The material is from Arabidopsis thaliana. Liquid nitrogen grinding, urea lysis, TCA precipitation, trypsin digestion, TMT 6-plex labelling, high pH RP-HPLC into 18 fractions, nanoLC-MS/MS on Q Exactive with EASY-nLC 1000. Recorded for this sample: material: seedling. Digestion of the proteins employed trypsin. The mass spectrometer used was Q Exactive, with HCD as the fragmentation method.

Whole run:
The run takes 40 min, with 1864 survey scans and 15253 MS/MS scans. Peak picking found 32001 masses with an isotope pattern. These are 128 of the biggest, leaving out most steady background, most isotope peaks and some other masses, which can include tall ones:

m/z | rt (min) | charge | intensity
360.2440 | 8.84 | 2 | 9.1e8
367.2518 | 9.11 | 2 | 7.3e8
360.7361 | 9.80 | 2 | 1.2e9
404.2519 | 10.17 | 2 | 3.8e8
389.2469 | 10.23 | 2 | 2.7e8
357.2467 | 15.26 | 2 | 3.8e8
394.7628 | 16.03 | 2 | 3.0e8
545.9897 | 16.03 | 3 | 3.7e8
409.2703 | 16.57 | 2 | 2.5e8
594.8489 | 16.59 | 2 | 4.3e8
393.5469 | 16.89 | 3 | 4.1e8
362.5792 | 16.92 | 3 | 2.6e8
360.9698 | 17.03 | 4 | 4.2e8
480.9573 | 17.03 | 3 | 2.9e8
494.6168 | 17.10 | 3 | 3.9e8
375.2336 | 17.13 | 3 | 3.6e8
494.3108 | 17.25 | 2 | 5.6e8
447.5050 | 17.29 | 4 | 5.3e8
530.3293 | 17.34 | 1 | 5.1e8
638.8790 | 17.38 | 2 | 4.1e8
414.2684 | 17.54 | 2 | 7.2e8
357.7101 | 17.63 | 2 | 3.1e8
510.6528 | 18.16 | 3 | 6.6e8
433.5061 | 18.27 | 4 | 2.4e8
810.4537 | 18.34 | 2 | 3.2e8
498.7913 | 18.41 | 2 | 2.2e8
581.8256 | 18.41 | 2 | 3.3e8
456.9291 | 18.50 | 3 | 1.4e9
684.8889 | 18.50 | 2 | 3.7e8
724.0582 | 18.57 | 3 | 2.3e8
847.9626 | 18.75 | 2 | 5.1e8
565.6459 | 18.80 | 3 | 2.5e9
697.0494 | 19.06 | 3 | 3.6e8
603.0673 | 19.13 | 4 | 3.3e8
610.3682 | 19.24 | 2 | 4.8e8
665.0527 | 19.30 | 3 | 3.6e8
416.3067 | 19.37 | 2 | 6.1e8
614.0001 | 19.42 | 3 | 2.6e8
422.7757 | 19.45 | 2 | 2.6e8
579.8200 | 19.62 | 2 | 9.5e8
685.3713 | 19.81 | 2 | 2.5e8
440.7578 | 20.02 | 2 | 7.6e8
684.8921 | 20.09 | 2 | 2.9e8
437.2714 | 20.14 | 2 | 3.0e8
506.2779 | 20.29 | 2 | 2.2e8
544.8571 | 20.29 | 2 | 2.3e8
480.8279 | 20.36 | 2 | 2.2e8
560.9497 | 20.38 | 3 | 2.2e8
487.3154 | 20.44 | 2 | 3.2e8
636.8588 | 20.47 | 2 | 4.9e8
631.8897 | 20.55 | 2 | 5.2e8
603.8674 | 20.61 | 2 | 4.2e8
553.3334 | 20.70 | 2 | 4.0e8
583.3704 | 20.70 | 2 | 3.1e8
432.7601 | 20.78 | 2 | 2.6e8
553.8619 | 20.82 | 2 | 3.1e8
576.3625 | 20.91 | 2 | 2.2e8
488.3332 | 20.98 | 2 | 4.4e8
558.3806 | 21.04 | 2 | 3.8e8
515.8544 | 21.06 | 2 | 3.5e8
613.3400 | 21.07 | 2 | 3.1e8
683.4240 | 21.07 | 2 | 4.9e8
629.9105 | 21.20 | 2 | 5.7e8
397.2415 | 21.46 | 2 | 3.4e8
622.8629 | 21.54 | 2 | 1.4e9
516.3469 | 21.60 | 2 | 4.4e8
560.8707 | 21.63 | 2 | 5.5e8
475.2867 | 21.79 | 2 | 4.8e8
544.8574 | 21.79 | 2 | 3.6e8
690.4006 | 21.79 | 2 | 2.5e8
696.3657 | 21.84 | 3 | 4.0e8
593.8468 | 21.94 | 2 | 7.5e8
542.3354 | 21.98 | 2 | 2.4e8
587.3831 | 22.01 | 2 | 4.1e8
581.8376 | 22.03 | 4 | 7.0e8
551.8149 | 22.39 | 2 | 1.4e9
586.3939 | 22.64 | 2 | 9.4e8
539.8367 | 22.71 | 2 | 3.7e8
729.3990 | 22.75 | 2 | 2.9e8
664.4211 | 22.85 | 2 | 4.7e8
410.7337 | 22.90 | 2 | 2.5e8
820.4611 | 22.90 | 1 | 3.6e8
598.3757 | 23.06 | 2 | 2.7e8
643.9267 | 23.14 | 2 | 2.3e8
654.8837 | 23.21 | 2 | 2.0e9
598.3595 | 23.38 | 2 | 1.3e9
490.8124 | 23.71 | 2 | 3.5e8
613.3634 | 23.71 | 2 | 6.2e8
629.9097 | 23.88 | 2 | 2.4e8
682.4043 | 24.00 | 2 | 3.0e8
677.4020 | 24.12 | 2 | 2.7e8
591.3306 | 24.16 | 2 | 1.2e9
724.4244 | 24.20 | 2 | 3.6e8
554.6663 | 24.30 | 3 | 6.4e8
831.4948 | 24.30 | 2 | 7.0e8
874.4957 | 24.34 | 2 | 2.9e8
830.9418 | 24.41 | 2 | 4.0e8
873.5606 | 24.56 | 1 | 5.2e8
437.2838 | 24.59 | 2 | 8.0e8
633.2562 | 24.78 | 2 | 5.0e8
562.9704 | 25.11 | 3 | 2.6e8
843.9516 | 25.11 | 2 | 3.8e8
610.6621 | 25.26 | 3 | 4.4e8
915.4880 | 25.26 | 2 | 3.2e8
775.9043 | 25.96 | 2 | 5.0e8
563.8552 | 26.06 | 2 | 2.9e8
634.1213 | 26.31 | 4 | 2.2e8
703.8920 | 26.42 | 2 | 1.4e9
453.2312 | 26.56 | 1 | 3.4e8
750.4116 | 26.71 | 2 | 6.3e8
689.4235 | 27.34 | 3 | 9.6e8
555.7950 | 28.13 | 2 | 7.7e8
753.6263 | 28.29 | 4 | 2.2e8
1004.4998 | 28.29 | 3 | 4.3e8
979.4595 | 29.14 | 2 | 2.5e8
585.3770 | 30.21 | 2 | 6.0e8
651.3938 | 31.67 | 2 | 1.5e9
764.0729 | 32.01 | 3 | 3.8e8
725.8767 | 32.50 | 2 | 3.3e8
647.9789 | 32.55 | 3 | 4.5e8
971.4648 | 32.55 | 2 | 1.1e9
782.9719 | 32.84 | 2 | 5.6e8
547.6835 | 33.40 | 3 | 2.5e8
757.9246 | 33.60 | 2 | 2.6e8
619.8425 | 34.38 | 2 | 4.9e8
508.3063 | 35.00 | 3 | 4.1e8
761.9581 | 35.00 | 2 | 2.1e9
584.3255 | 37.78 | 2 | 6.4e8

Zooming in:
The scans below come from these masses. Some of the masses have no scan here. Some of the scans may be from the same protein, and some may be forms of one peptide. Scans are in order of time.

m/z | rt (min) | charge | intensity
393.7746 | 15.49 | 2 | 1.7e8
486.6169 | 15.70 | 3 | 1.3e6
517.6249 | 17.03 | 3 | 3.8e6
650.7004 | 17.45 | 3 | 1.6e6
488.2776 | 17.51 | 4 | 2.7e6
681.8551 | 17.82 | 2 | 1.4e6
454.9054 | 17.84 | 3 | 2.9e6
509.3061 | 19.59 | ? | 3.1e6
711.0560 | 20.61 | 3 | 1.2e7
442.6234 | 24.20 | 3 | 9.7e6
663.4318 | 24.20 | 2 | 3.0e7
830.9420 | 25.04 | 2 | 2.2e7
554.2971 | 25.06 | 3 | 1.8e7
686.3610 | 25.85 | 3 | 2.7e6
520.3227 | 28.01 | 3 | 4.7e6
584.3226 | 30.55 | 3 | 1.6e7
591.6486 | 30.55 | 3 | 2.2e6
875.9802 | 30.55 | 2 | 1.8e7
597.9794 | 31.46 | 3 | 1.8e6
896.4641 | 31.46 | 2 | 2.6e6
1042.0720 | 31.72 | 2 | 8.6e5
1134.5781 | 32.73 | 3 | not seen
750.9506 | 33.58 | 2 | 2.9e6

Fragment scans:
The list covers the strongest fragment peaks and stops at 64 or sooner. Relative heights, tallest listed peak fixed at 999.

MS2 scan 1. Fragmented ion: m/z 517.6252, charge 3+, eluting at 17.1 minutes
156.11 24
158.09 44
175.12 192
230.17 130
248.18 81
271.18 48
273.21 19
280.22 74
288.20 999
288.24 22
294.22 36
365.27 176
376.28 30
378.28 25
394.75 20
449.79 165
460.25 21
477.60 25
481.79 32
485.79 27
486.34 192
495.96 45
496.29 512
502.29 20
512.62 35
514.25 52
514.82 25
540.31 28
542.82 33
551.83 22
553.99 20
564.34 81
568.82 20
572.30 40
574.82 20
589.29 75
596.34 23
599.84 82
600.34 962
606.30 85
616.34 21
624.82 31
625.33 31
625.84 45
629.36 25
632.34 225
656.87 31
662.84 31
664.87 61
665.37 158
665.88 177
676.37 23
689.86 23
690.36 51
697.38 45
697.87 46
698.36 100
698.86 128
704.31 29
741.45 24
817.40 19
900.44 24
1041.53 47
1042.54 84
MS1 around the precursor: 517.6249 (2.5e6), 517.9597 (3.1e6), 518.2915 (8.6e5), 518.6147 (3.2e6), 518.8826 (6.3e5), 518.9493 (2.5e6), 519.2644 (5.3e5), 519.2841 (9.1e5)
Leading candidate: [+229.1629]-K[+229.1629]M[+15.9949]IDEGDLR (confident)
Fragment matches: 288.20 [y2], 496.29 [precursor-64^3+], 632.34 [b7^2+], 175.12 [y1], 230.17 [whole tag], 589.29 [y5], 271.18 [y2-17], 158.09 [y1-17], 294.22 [b1^2+], 481.79 [b4^2+], 900.44 [y8-64], 460.25 [y4], 574.82 [b6^2+], 817.40 [y7]

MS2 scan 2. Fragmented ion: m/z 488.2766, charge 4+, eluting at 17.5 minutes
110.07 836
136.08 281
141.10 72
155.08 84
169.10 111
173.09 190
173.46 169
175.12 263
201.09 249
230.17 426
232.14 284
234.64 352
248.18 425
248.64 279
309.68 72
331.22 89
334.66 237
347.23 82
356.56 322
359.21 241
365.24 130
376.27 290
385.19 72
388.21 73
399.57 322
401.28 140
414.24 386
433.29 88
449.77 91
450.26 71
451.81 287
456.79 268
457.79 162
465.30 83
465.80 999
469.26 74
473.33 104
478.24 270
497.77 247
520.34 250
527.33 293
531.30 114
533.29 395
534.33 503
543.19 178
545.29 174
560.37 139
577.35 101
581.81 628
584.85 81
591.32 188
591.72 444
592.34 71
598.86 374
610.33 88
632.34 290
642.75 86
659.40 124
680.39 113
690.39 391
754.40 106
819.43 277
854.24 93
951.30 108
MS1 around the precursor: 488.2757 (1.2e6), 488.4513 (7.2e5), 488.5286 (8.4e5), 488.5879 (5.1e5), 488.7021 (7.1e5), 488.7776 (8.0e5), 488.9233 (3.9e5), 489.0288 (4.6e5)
Leading candidate: [+229.1629]-TLK[+229.1629]EHEYIGM[+15.9949]VR (confident)
Fragment matches: 465.80 [b4^2+], 110.07 [immonium H], 534.33 [b5^2+], 230.17 [whole tag], 690.39 [y6-64], 414.24 [y4-64], 598.86 [b6^2+], 399.57 [b6^3+], 356.56 [b5^3+], 527.33 [y5-64], 136.08 [immonium Y], 819.43 [y7-64], 478.24 [y4], 456.79 [b4-18^2+], 175.12 [y1], 591.32 [y5], 401.28 [b3^2+], 680.39 [b7^2+], 331.22 [b1]

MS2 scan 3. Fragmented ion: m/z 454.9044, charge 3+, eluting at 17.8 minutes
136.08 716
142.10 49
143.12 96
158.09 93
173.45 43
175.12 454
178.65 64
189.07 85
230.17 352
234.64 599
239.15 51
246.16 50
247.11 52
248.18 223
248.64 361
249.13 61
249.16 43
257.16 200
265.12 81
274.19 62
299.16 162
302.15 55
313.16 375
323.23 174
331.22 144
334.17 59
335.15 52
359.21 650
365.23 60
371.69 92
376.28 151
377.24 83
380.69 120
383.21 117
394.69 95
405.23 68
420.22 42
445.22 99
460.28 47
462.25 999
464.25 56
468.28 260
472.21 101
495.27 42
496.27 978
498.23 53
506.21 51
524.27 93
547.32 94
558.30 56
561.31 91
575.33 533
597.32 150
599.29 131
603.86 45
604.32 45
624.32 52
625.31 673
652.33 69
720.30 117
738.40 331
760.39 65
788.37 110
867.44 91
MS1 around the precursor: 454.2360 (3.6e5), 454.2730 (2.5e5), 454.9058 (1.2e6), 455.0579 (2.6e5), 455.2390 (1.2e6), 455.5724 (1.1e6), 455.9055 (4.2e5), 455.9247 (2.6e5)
Leading candidate: [+229.1629]-EHEYIGMVR (confident)
Fragment matches: 462.25 [y4], 496.27 [b2], 136.08 [immonium Y], 625.31 [b3], 359.21 [b1], 575.33 [y5], 175.12 [y1], 313.16 [b3^2+], 248.64 [b2^2+], 230.17 [whole tag], 738.40 [y6], 468.28 [a2], 257.16 [y2-17], 597.32 [a3], 331.22 [a1], 788.37 [b4], 445.22 [y4-17], 394.69 [b4^2+], 158.09 [y1-17], 867.44 [y7], 189.07 [int(GM)], 405.23 [y3], 760.39 [a4], 274.19 [y2], 334.17 [int(YIG)], 558.30 [y5-17], 302.15 [int(IGM)]

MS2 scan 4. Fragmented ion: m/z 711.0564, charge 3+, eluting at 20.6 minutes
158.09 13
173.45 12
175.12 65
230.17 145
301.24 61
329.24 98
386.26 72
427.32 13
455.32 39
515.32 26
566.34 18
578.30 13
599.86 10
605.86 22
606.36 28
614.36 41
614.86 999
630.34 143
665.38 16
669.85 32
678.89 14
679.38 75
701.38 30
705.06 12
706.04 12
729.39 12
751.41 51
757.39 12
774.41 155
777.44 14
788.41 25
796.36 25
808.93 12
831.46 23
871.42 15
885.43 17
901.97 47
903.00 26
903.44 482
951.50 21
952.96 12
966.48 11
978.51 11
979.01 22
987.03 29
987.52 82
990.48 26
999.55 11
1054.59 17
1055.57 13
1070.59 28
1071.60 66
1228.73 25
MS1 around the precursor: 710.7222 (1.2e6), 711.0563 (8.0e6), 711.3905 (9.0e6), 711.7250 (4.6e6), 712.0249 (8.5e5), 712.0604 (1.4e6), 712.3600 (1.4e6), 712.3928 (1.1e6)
Leading candidate: [+229.1629]-VWDASDPK[+229.1629]PVSASSAR (confident)
Fragment matches: 614.86 [y10^2+], 903.44 [b6], 774.41 [y8], 230.17 [whole tag], 630.34 [b3], 329.24 [b1], 679.38 [b8^2+], 175.12 [y1], 301.24 [a1], 751.41 [y13^2+], 901.97 [y15^2+], 455.32 [int(PK[+229.1629])], 701.38 [b4], 606.36 [y10-17^2+], 515.32 [b2], 788.41 [b5], 1228.73 [y10], 605.86 [y10-18^2+], 566.34 [y9^2+], 885.43 [b6-18], 777.44 [b10^2+], 158.09 [y1-17], 427.32 [int(PK[+229.1629]-28)], 808.93 [y14^2+], 757.39 [y8-17], 705.06 [precursor-18^3+]

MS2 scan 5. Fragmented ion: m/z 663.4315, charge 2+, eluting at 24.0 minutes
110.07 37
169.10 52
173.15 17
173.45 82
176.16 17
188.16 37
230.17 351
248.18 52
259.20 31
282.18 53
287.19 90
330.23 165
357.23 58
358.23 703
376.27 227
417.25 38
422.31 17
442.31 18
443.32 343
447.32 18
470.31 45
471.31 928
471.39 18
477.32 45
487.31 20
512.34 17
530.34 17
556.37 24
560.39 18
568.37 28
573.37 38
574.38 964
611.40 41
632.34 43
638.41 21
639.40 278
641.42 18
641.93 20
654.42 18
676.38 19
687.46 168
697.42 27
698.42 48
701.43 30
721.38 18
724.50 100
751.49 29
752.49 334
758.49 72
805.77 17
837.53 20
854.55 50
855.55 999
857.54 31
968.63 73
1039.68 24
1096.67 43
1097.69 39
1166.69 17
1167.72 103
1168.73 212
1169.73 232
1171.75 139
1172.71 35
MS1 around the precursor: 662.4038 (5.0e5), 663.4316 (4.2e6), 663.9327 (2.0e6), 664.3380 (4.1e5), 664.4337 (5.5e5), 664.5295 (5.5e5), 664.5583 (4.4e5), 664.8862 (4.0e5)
Leading candidate: [+229.1629]-GAIPALPTK[+229.1629] (confident)
Fragment matches: 855.55 [y6], 574.38 [y3], 471.31 [b3], 358.23 [b2], 230.17 [whole tag], 443.32 [a3], 752.49 [b6], 639.40 [b5], 376.27 [y1], 687.46 [y4], 330.23 [a2], 724.50 [a6], 287.19 [b1], 968.63 [y7], 758.49 [y5], 282.18 [int(AIP)], 169.10 [int(PA)], 477.32 [y2], 611.40 [a5], 259.20 [a1], 568.37 [b4], 556.37 [y3-18], 1039.68 [y8], 837.53 [y6-18]

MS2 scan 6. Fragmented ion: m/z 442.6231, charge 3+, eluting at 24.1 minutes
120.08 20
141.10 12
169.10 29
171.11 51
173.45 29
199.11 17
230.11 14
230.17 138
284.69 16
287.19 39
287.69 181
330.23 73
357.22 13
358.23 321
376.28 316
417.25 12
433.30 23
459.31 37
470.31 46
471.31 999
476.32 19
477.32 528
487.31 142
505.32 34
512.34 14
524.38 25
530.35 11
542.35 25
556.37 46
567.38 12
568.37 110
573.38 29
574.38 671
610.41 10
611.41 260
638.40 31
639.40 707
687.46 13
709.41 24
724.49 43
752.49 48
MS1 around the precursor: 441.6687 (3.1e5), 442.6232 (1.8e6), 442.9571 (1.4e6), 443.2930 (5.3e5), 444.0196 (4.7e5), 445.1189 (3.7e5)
The same neutral mass as scan 5, in a different charge state and at about the same time. Shared peaks include scan 5's b3, b4, b5, b6, y1, y2, y3 and y4.
Leading candidate: [+229.1629]-GAIPALPTK[+229.1629] (confident)
Fragment matches: 471.31 [b3], 639.40 [b5], 574.38 [y3], 477.32 [y2], 358.23 [b2], 376.28 [y1], 611.41 [a5], 287.69 [y3^2+], 230.17 [whole tag], 568.37 [b4], 330.23 [a2], 171.11 [int(PT-28)], 752.49 [b6], 556.37 [y3-18], 724.49 [a6], 287.19 [b1], 459.31 [y2-18], 169.10 [int(PA)], 199.11 [int(PT)], 687.46 [y4], 141.10 [int(PA-28)]

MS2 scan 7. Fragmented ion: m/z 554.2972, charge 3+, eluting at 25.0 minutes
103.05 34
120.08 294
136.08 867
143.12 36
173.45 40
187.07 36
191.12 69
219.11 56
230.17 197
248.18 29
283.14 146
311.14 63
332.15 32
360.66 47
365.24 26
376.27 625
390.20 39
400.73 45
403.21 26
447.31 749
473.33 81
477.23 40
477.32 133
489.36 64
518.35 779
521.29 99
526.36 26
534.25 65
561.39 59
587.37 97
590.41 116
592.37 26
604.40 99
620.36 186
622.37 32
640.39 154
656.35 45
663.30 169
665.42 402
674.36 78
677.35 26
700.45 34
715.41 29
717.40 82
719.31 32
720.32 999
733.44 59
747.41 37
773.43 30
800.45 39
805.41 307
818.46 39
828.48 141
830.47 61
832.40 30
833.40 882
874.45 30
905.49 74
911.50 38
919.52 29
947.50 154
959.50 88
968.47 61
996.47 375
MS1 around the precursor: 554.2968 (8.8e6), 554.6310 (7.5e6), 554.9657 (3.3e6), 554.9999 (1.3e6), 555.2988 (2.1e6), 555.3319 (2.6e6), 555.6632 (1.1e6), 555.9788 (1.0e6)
Leading candidate: [+229.1629]-C[+57.0215]SGEGIYFAAK[+229.1629] (confident)
Fragment matches: 720.32 [b5], 833.40 [b6], 136.08 [immonium Y], 518.35 [y3], 447.31 [y2], 376.27 [y1], 665.42 [y4], 996.47 [b7], 805.41 [a6], 120.08 [immonium F], 230.17 [whole tag], 663.30 [b4], 283.14 [int(YF-28)], 828.48 [y5], 191.12 [int(FA-28)], 534.25 [b3], 311.14 [int(YF)], 968.47 [a7], 219.11 [int(FA)], 477.23 [b2], 390.20 [b1], 187.07 [int(GE)]
Likely co-fragmented peptide: [+229.1629]-NTAASVGEITLK[+229.1629] (3+), giving 489.36 [y2], 590.41 [y3], 674.36 [b5], 773.43 [b6], 959.50 [b8]

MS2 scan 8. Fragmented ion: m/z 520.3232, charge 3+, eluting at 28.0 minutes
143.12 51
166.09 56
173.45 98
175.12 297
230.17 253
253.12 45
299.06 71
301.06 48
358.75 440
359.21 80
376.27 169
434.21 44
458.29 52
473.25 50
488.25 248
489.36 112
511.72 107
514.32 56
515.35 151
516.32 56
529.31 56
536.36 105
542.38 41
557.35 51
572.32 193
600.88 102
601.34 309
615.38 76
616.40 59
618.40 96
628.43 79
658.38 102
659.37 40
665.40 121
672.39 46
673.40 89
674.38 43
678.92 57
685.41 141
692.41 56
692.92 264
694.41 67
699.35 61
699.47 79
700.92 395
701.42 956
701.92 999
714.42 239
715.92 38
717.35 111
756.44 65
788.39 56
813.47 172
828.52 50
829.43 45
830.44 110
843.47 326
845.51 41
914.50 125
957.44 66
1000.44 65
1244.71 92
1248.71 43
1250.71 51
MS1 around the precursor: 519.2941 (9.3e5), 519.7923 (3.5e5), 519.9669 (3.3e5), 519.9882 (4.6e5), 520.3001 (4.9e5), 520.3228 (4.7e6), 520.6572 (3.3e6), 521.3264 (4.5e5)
Leading candidate: [+229.1629]-EELLEALK[+229.1629]R (confident)
Fragment matches: 358.75 [y4^2+], 843.47 [b5], 601.34 [b3], 175.12 [y1], 692.92 [b8^2+], 230.17 [whole tag], 488.25 [b2], 714.42 [b4], 515.35 [y2-17], 914.50 [b6], 536.36 [y7^2+], 600.88 [y8^2+], 359.21 [b1], 699.47 [y4-17], 628.43 [y3-17], 514.32 [precursor-18^3+], 828.52 [y5-17], 542.38 [int(ALK[+229.1629])]

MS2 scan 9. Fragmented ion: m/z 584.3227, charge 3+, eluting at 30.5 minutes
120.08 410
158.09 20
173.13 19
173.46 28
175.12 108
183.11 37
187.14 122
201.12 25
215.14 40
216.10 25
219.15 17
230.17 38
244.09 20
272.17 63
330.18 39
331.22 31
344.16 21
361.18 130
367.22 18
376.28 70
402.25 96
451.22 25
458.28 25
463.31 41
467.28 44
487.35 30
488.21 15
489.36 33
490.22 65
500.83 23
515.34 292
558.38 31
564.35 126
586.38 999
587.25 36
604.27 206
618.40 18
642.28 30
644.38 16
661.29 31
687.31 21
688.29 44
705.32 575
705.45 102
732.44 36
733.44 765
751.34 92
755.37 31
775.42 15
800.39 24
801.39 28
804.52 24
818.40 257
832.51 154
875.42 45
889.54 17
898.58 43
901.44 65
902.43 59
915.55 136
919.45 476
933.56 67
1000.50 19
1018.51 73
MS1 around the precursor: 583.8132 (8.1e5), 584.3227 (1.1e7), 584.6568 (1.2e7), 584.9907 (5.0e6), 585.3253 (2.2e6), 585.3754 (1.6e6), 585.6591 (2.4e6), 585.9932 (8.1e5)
Leading candidate: [+229.1629]-TALAFVTLTNEGER (confident)
Fragment matches: 586.38 [b4], 733.44 [b5], 705.32 [y6], 919.45 [y8], 120.08 [immonium F], 515.34 [b3], 818.40 [y7], 604.27 [y5], 832.51 [b6], 915.55 [b7-18], 361.18 [y3], 187.14 [int(TL-28)], 175.12 [y1], 705.45 [a5], 402.25 [b2], 1018.51 [y9], 933.56 [b7], 901.44 [y8-18], 490.22 [y4], 902.43 [y8-17], 688.29 [y6-17], 215.14 [int(TL)], 230.17 [whole tag], 183.11 [int(VT-18)], 587.25 [y5-17], 558.38 [a4], 331.22 [b1], 487.35 [a3], 216.10 [int(TN)], 451.22 [y8-18^2+], 201.12 [int(VT)], 804.52 [a6], 800.39 [y7-18], 344.16 [y3-17], 687.31 [y6-18], 158.09 [y1-17], 244.09 [int(NE)], 1000.50 [y9-18], 173.13 [int(VT-28)]

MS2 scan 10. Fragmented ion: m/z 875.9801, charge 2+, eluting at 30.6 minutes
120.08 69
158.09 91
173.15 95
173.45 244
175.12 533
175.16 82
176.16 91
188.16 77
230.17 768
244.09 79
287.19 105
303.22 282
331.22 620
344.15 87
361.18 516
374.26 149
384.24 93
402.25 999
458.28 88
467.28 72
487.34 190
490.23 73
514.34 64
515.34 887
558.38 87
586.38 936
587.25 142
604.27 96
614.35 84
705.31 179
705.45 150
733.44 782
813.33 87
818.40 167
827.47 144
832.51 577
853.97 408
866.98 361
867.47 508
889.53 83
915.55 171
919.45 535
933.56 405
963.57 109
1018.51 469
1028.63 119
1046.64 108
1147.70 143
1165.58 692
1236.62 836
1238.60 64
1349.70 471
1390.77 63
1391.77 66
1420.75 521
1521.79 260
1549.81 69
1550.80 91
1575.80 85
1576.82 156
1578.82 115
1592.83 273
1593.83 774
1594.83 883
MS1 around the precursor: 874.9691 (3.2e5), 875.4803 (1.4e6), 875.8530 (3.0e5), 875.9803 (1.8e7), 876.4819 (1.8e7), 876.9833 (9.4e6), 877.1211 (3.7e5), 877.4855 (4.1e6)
The same neutral mass as scan 9, in a different charge state and at about the same time. The peaks in common include that scan's y1, y3, y4, y5, y6, y7, y8 and y9.
Leading candidate: [+229.1629]-TALAFVTLTNEGER (confident)
Fragment matches: 402.25 [b2], 586.38 [b4], 515.34 [b3], 1236.62 [y11], 733.44 [b5], 230.17 [whole tag], 1165.58 [y10], 331.22 [b1], 832.51 [b6], 919.45 [y8], 175.12 [y1], 1420.75 [y13], 361.18 [y3], 867.47 [precursor-17^2+], 1349.70 [y12], 1018.51 [y9], 933.56 [b7], 866.98 [precursor-18^2+], 303.22 [a1], 487.34 [a3], 705.31 [y6], 915.55 [b7-18], 818.40 [y7], 705.45 [a5], 374.26 [a2], 1147.70 [b9], 587.25 [y5-17], 1028.63 [b8-18], 1046.64 [b8], 604.27 [y5], 384.24 [b2-18], 158.09 [y1-17], 344.15 [y3-17], 558.38 [a4], 244.09 [int(NE)], 490.23 [y4], 120.08 [immonium F], 1391.77 [b11 M+1], 1390.77 [b11]

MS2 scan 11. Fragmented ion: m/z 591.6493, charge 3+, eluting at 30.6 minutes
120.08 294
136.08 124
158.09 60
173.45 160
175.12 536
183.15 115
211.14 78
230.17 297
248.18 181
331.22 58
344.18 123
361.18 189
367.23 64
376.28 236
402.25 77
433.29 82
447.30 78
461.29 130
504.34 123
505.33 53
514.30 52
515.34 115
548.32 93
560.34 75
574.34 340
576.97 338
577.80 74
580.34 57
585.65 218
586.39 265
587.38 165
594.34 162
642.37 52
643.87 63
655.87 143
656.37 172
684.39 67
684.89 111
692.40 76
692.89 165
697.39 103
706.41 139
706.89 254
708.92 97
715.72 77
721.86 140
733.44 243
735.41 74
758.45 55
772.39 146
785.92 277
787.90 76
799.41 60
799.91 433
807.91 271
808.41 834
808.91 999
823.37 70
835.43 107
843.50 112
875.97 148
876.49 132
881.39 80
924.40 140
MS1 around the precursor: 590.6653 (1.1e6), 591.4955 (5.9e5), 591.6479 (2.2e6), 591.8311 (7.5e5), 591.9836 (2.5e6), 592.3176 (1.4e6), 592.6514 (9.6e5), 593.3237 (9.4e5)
Leading candidate: [+229.1629]-TALAFVTLTNEGER with a sodium ion in place of a proton (+21.982 Da); the site is not settled (possible)
Fragment matches: 175.12 [y1], 230.17 [whole tag], 120.08 [immonium F], 733.44 [b5], 585.65 [precursor-18^3+], 361.18 [y3], 721.86 [y13^2+], 924.40 [y8-17], 515.34 [b3], 402.25 [b2], 158.09 [y1-17], 331.22 [b1]

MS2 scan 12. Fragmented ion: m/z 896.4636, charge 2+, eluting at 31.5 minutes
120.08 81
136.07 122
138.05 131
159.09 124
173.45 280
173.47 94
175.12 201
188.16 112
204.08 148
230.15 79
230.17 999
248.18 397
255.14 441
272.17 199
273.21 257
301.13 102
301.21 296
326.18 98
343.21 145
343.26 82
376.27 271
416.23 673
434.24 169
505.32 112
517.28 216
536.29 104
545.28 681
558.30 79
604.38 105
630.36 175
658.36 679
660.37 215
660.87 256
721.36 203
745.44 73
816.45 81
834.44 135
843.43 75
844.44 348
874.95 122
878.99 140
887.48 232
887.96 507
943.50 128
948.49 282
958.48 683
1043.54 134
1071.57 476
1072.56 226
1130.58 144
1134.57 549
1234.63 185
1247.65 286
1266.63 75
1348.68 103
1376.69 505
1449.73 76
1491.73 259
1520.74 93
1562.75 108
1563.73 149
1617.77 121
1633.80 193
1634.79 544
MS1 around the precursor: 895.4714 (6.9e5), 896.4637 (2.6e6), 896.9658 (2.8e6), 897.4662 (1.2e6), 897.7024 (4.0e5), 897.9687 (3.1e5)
Leading candidate: [+229.1629]-ADEIWNIYNTAPR (confident)
Fragment matches: 230.17 [whole tag], 958.48 [b6], 545.28 [b3], 658.36 [b4], 416.23 [b2], 1134.57 [y9], 887.96 [precursor-17^2+], 1376.69 [y11], 1071.57 [b7], 255.14 [y2-17], 844.44 [b5], 301.21 [b1], 1247.65 [y10], 948.49 [y8], 1491.73 [y12], 273.21 [a1], 517.28 [a3], 721.36 [y6], 175.12 [y1], 272.17 [y2], 1234.63 [b8], 630.36 [a4], 343.21 [y3], 834.44 [y7], 159.09 [immonium W], 136.07 [immonium Y], 1348.68 [b9], 301.13 [int(WN)], 816.45 [a5], 558.30 [y5], 1449.73 [b10]

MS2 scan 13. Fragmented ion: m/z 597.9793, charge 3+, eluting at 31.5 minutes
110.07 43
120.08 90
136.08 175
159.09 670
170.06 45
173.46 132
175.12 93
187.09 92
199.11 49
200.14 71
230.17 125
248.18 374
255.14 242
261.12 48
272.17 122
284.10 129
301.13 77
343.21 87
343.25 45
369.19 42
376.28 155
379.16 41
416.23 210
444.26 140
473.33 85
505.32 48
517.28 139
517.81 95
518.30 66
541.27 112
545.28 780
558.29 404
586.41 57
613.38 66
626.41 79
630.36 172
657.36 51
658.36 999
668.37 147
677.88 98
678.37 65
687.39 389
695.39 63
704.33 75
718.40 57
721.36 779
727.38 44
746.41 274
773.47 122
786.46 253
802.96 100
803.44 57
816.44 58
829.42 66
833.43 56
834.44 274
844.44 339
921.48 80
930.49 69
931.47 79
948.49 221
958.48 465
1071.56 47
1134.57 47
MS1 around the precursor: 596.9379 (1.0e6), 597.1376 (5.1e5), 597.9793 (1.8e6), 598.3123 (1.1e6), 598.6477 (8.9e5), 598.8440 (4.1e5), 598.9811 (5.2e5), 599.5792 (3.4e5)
Same neutral mass as scan 12, in a different charge state and at about the same time. Recurring here: scan 12's y1, y2, y3, y5, y6, y7, y8 and y9.
Leading candidate: [+229.1629]-ADEIWNIYNTAPR (confident)
Fragment matches: 658.36 [b4], 545.28 [b3], 721.36 [y6], 159.09 [immonium W], 958.48 [b6], 558.29 [y5], 844.44 [b5], 834.44 [y7], 255.14 [y2-17], 948.49 [y8], 416.23 [b2], 136.08 [immonium Y], 630.36 [a4], 444.26 [y4], 517.28 [a3], 230.17 [whole tag], 272.17 [y2], 541.27 [y5-17], 175.12 [y1], 343.21 [y3], 301.13 [int(WN)], 704.33 [y6-17], 930.49 [a6], 816.44 [y7-18], 1134.57 [y9], 379.16 [int(YNT)]

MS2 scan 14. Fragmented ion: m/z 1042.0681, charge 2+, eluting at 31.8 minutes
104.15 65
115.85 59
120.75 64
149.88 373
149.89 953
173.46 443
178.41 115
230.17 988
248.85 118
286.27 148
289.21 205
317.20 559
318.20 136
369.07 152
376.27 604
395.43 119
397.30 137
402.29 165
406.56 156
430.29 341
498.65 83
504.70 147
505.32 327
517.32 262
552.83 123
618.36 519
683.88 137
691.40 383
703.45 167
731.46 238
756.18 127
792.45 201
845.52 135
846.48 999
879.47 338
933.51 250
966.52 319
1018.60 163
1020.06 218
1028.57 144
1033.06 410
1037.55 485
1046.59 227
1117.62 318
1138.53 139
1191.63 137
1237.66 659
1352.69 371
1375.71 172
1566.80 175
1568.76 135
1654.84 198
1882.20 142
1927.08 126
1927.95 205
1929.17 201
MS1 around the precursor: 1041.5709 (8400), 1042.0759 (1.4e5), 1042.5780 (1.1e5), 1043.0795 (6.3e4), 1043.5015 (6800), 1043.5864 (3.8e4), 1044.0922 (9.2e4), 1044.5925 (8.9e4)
Leading candidate: [+229.1629]-SISTIDSLASSTWEK[+229.1629] (confident)
Fragment matches: 846.48 [b6], 230.17 [whole tag], 1237.66 [y9], 376.27 [y1], 317.20 [b1], 618.36 [b4], 1037.55 [y7], 1033.06 [precursor-18^2+], 691.40 [y3], 1352.69 [y10], 430.29 [b2], 879.47 [y5], 505.32 [y2], 966.52 [y6], 1117.62 [b9], 517.32 [b3], 933.51 [b7], 731.46 [b5], 1046.59 [b8], 289.21 [a1], 792.45 [y4], 1566.80 [y12], 703.45 [a5], 402.29 [a2], 1018.60 [a8], 1028.57 [b8-18]

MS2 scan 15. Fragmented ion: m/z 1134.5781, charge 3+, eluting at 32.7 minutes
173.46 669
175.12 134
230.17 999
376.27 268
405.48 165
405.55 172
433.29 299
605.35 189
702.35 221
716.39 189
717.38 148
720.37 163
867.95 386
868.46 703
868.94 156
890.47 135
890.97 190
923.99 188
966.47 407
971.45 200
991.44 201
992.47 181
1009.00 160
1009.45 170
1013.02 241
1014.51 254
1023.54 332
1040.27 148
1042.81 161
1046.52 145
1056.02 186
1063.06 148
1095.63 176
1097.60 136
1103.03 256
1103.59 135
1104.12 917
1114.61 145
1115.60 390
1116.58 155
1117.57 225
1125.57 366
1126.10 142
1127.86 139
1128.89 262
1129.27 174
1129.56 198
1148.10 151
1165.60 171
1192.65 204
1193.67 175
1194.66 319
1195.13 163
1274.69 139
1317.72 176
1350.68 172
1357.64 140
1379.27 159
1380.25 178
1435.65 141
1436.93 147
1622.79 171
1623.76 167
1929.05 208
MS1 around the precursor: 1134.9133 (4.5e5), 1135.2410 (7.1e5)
Leading candidate: [+229.1629]-EEVDSSDISSVK[+229.1629]PVDLNDFFDGDGK[+229.1629] (probable)
Fragment matches: 230.17 [whole tag], 868.46 [b12^2+ M+1], 867.95 [b12^2+], 1023.54 [b15^2+], 433.29 [y2], 376.27 [y1], 1128.89 [precursor-17^3+], 1014.51 [y7], 702.35 [b4], 991.44 [b7], 1129.56 [y8], 605.35 [y4], 1350.68 [y21^2+], 720.37 [y5], 1097.60 [y16-17^2+]

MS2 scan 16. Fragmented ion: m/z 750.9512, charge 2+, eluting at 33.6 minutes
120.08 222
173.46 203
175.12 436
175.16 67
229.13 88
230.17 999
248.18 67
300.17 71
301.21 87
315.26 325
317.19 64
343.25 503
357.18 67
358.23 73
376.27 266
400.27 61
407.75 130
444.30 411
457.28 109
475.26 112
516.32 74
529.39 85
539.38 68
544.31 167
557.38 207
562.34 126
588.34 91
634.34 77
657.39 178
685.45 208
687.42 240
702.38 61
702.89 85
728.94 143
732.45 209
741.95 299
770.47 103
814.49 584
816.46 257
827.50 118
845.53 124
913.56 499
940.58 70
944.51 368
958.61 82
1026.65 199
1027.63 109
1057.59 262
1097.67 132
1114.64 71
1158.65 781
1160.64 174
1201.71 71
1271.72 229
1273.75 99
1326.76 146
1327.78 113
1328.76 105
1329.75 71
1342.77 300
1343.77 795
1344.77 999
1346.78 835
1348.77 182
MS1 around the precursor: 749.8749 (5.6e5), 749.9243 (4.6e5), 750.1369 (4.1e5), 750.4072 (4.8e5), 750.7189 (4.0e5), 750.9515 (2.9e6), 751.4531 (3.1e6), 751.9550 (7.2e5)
Leading candidate: [+229.1629]-LTIQEVIASAAR (confident)
Fragment matches: 230.17 [whole tag], 1158.65 [y11], 814.49 [b5], 343.25 [b1], 913.56 [b6], 175.12 [y1], 444.30 [b2], 944.51 [y9], 315.26 [a1], 741.95 [precursor-18^2+], 1057.59 [y10], 816.46 [y8], 687.42 [y7], 685.45 [b4], 557.38 [b3], 1026.65 [b7], 1097.67 [b8], 475.26 [y5], 588.34 [y6], 229.13 [y2-17], 529.39 [a3], 300.17 [y3-17], 539.38 [b3-18], 357.18 [int(QEV)], 317.19 [y3]

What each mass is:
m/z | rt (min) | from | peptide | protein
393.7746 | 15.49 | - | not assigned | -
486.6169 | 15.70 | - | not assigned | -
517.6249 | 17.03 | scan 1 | [+229.1629]-K[+229.1629]M[+15.9949]IDEGDLR | CHLP
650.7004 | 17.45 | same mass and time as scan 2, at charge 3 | [+229.1629]-TLK[+229.1629]EHEYIGM[+15.9949]VR | CHLP
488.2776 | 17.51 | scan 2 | [+229.1629]-TLK[+229.1629]EHEYIGM[+15.9949]VR | CHLP
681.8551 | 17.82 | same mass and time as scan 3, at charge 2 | [+229.1629]-EHEYIGMVR | CHLP
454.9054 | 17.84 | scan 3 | [+229.1629]-EHEYIGMVR | CHLP
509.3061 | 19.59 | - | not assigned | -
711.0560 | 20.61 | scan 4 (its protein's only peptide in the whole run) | [+229.1629]-VWDASDPK[+229.1629]PVSASSAR | AT5G14540 protein (B9DHK3) (rests on one peptide)
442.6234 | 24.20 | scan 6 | [+229.1629]-GAIPALPTK[+229.1629] | At1g66430
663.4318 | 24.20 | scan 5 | [+229.1629]-GAIPALPTK[+229.1629] | At1g66430
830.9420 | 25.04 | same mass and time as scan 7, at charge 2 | [+229.1629]-C[+57.0215]SGEGIYFAAK[+229.1629] | CHLP
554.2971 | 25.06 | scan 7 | [+229.1629]-C[+57.0215]SGEGIYFAAK[+229.1629] | CHLP
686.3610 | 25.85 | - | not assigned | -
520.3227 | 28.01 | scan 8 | [+229.1629]-EELLEALK[+229.1629]R | FTSHI4
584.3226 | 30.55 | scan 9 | [+229.1629]-TALAFVTLTNEGER | At1g66430
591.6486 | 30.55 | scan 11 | [+229.1629]-TALAFVTLTNEGER with a sodium ion in place of a proton (+21.982 Da) (unlocalised) (only a guess) | At1g66430, if the peptide is right
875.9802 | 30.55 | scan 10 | [+229.1629]-TALAFVTLTNEGER | At1g66430
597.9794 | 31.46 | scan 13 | [+229.1629]-ADEIWNIYNTAPR | FTSHI4
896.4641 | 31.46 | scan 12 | [+229.1629]-ADEIWNIYNTAPR | FTSHI4
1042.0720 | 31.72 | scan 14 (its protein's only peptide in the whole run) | [+229.1629]-SISTIDSLASSTWEK[+229.1629] | RHD3 (rests on one peptide)
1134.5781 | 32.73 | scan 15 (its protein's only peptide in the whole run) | [+229.1629]-EEVDSSDISSVK[+229.1629]PVDLNDFFDGDGK[+229.1629] | HAG2 (rests on one peptide)
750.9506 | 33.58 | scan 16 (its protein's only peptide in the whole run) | [+229.1629]-LTIQEVIASAAR | EXL5 (rests on one peptide)

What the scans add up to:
- Scans 1, 2, 3 and 7: 4 peptides of Geranylgeranyl diphosphate reductase, chloroplastic (CHLP, Q9CA67). These scans cover residues 135-146, 341-351 and 369-377 of its 467 residues.
- Scans 5, 6, 9 and 10: 2 peptides of Probable fructokinase-6, chloroplastic (At1g66430, Q9C524). These scans cover residues 150-163 and 364-372 of its 384 residues. Scan 11 may belong here too.
- Scans 8, 12 and 13: 2 peptides of Probable inactive ATP-dependent zinc metalloprotease FTSHI 4, chloroplastic (FTSHI4, F4KF14). These scans cover residues 553-561 and 745-757 of its 855 residues.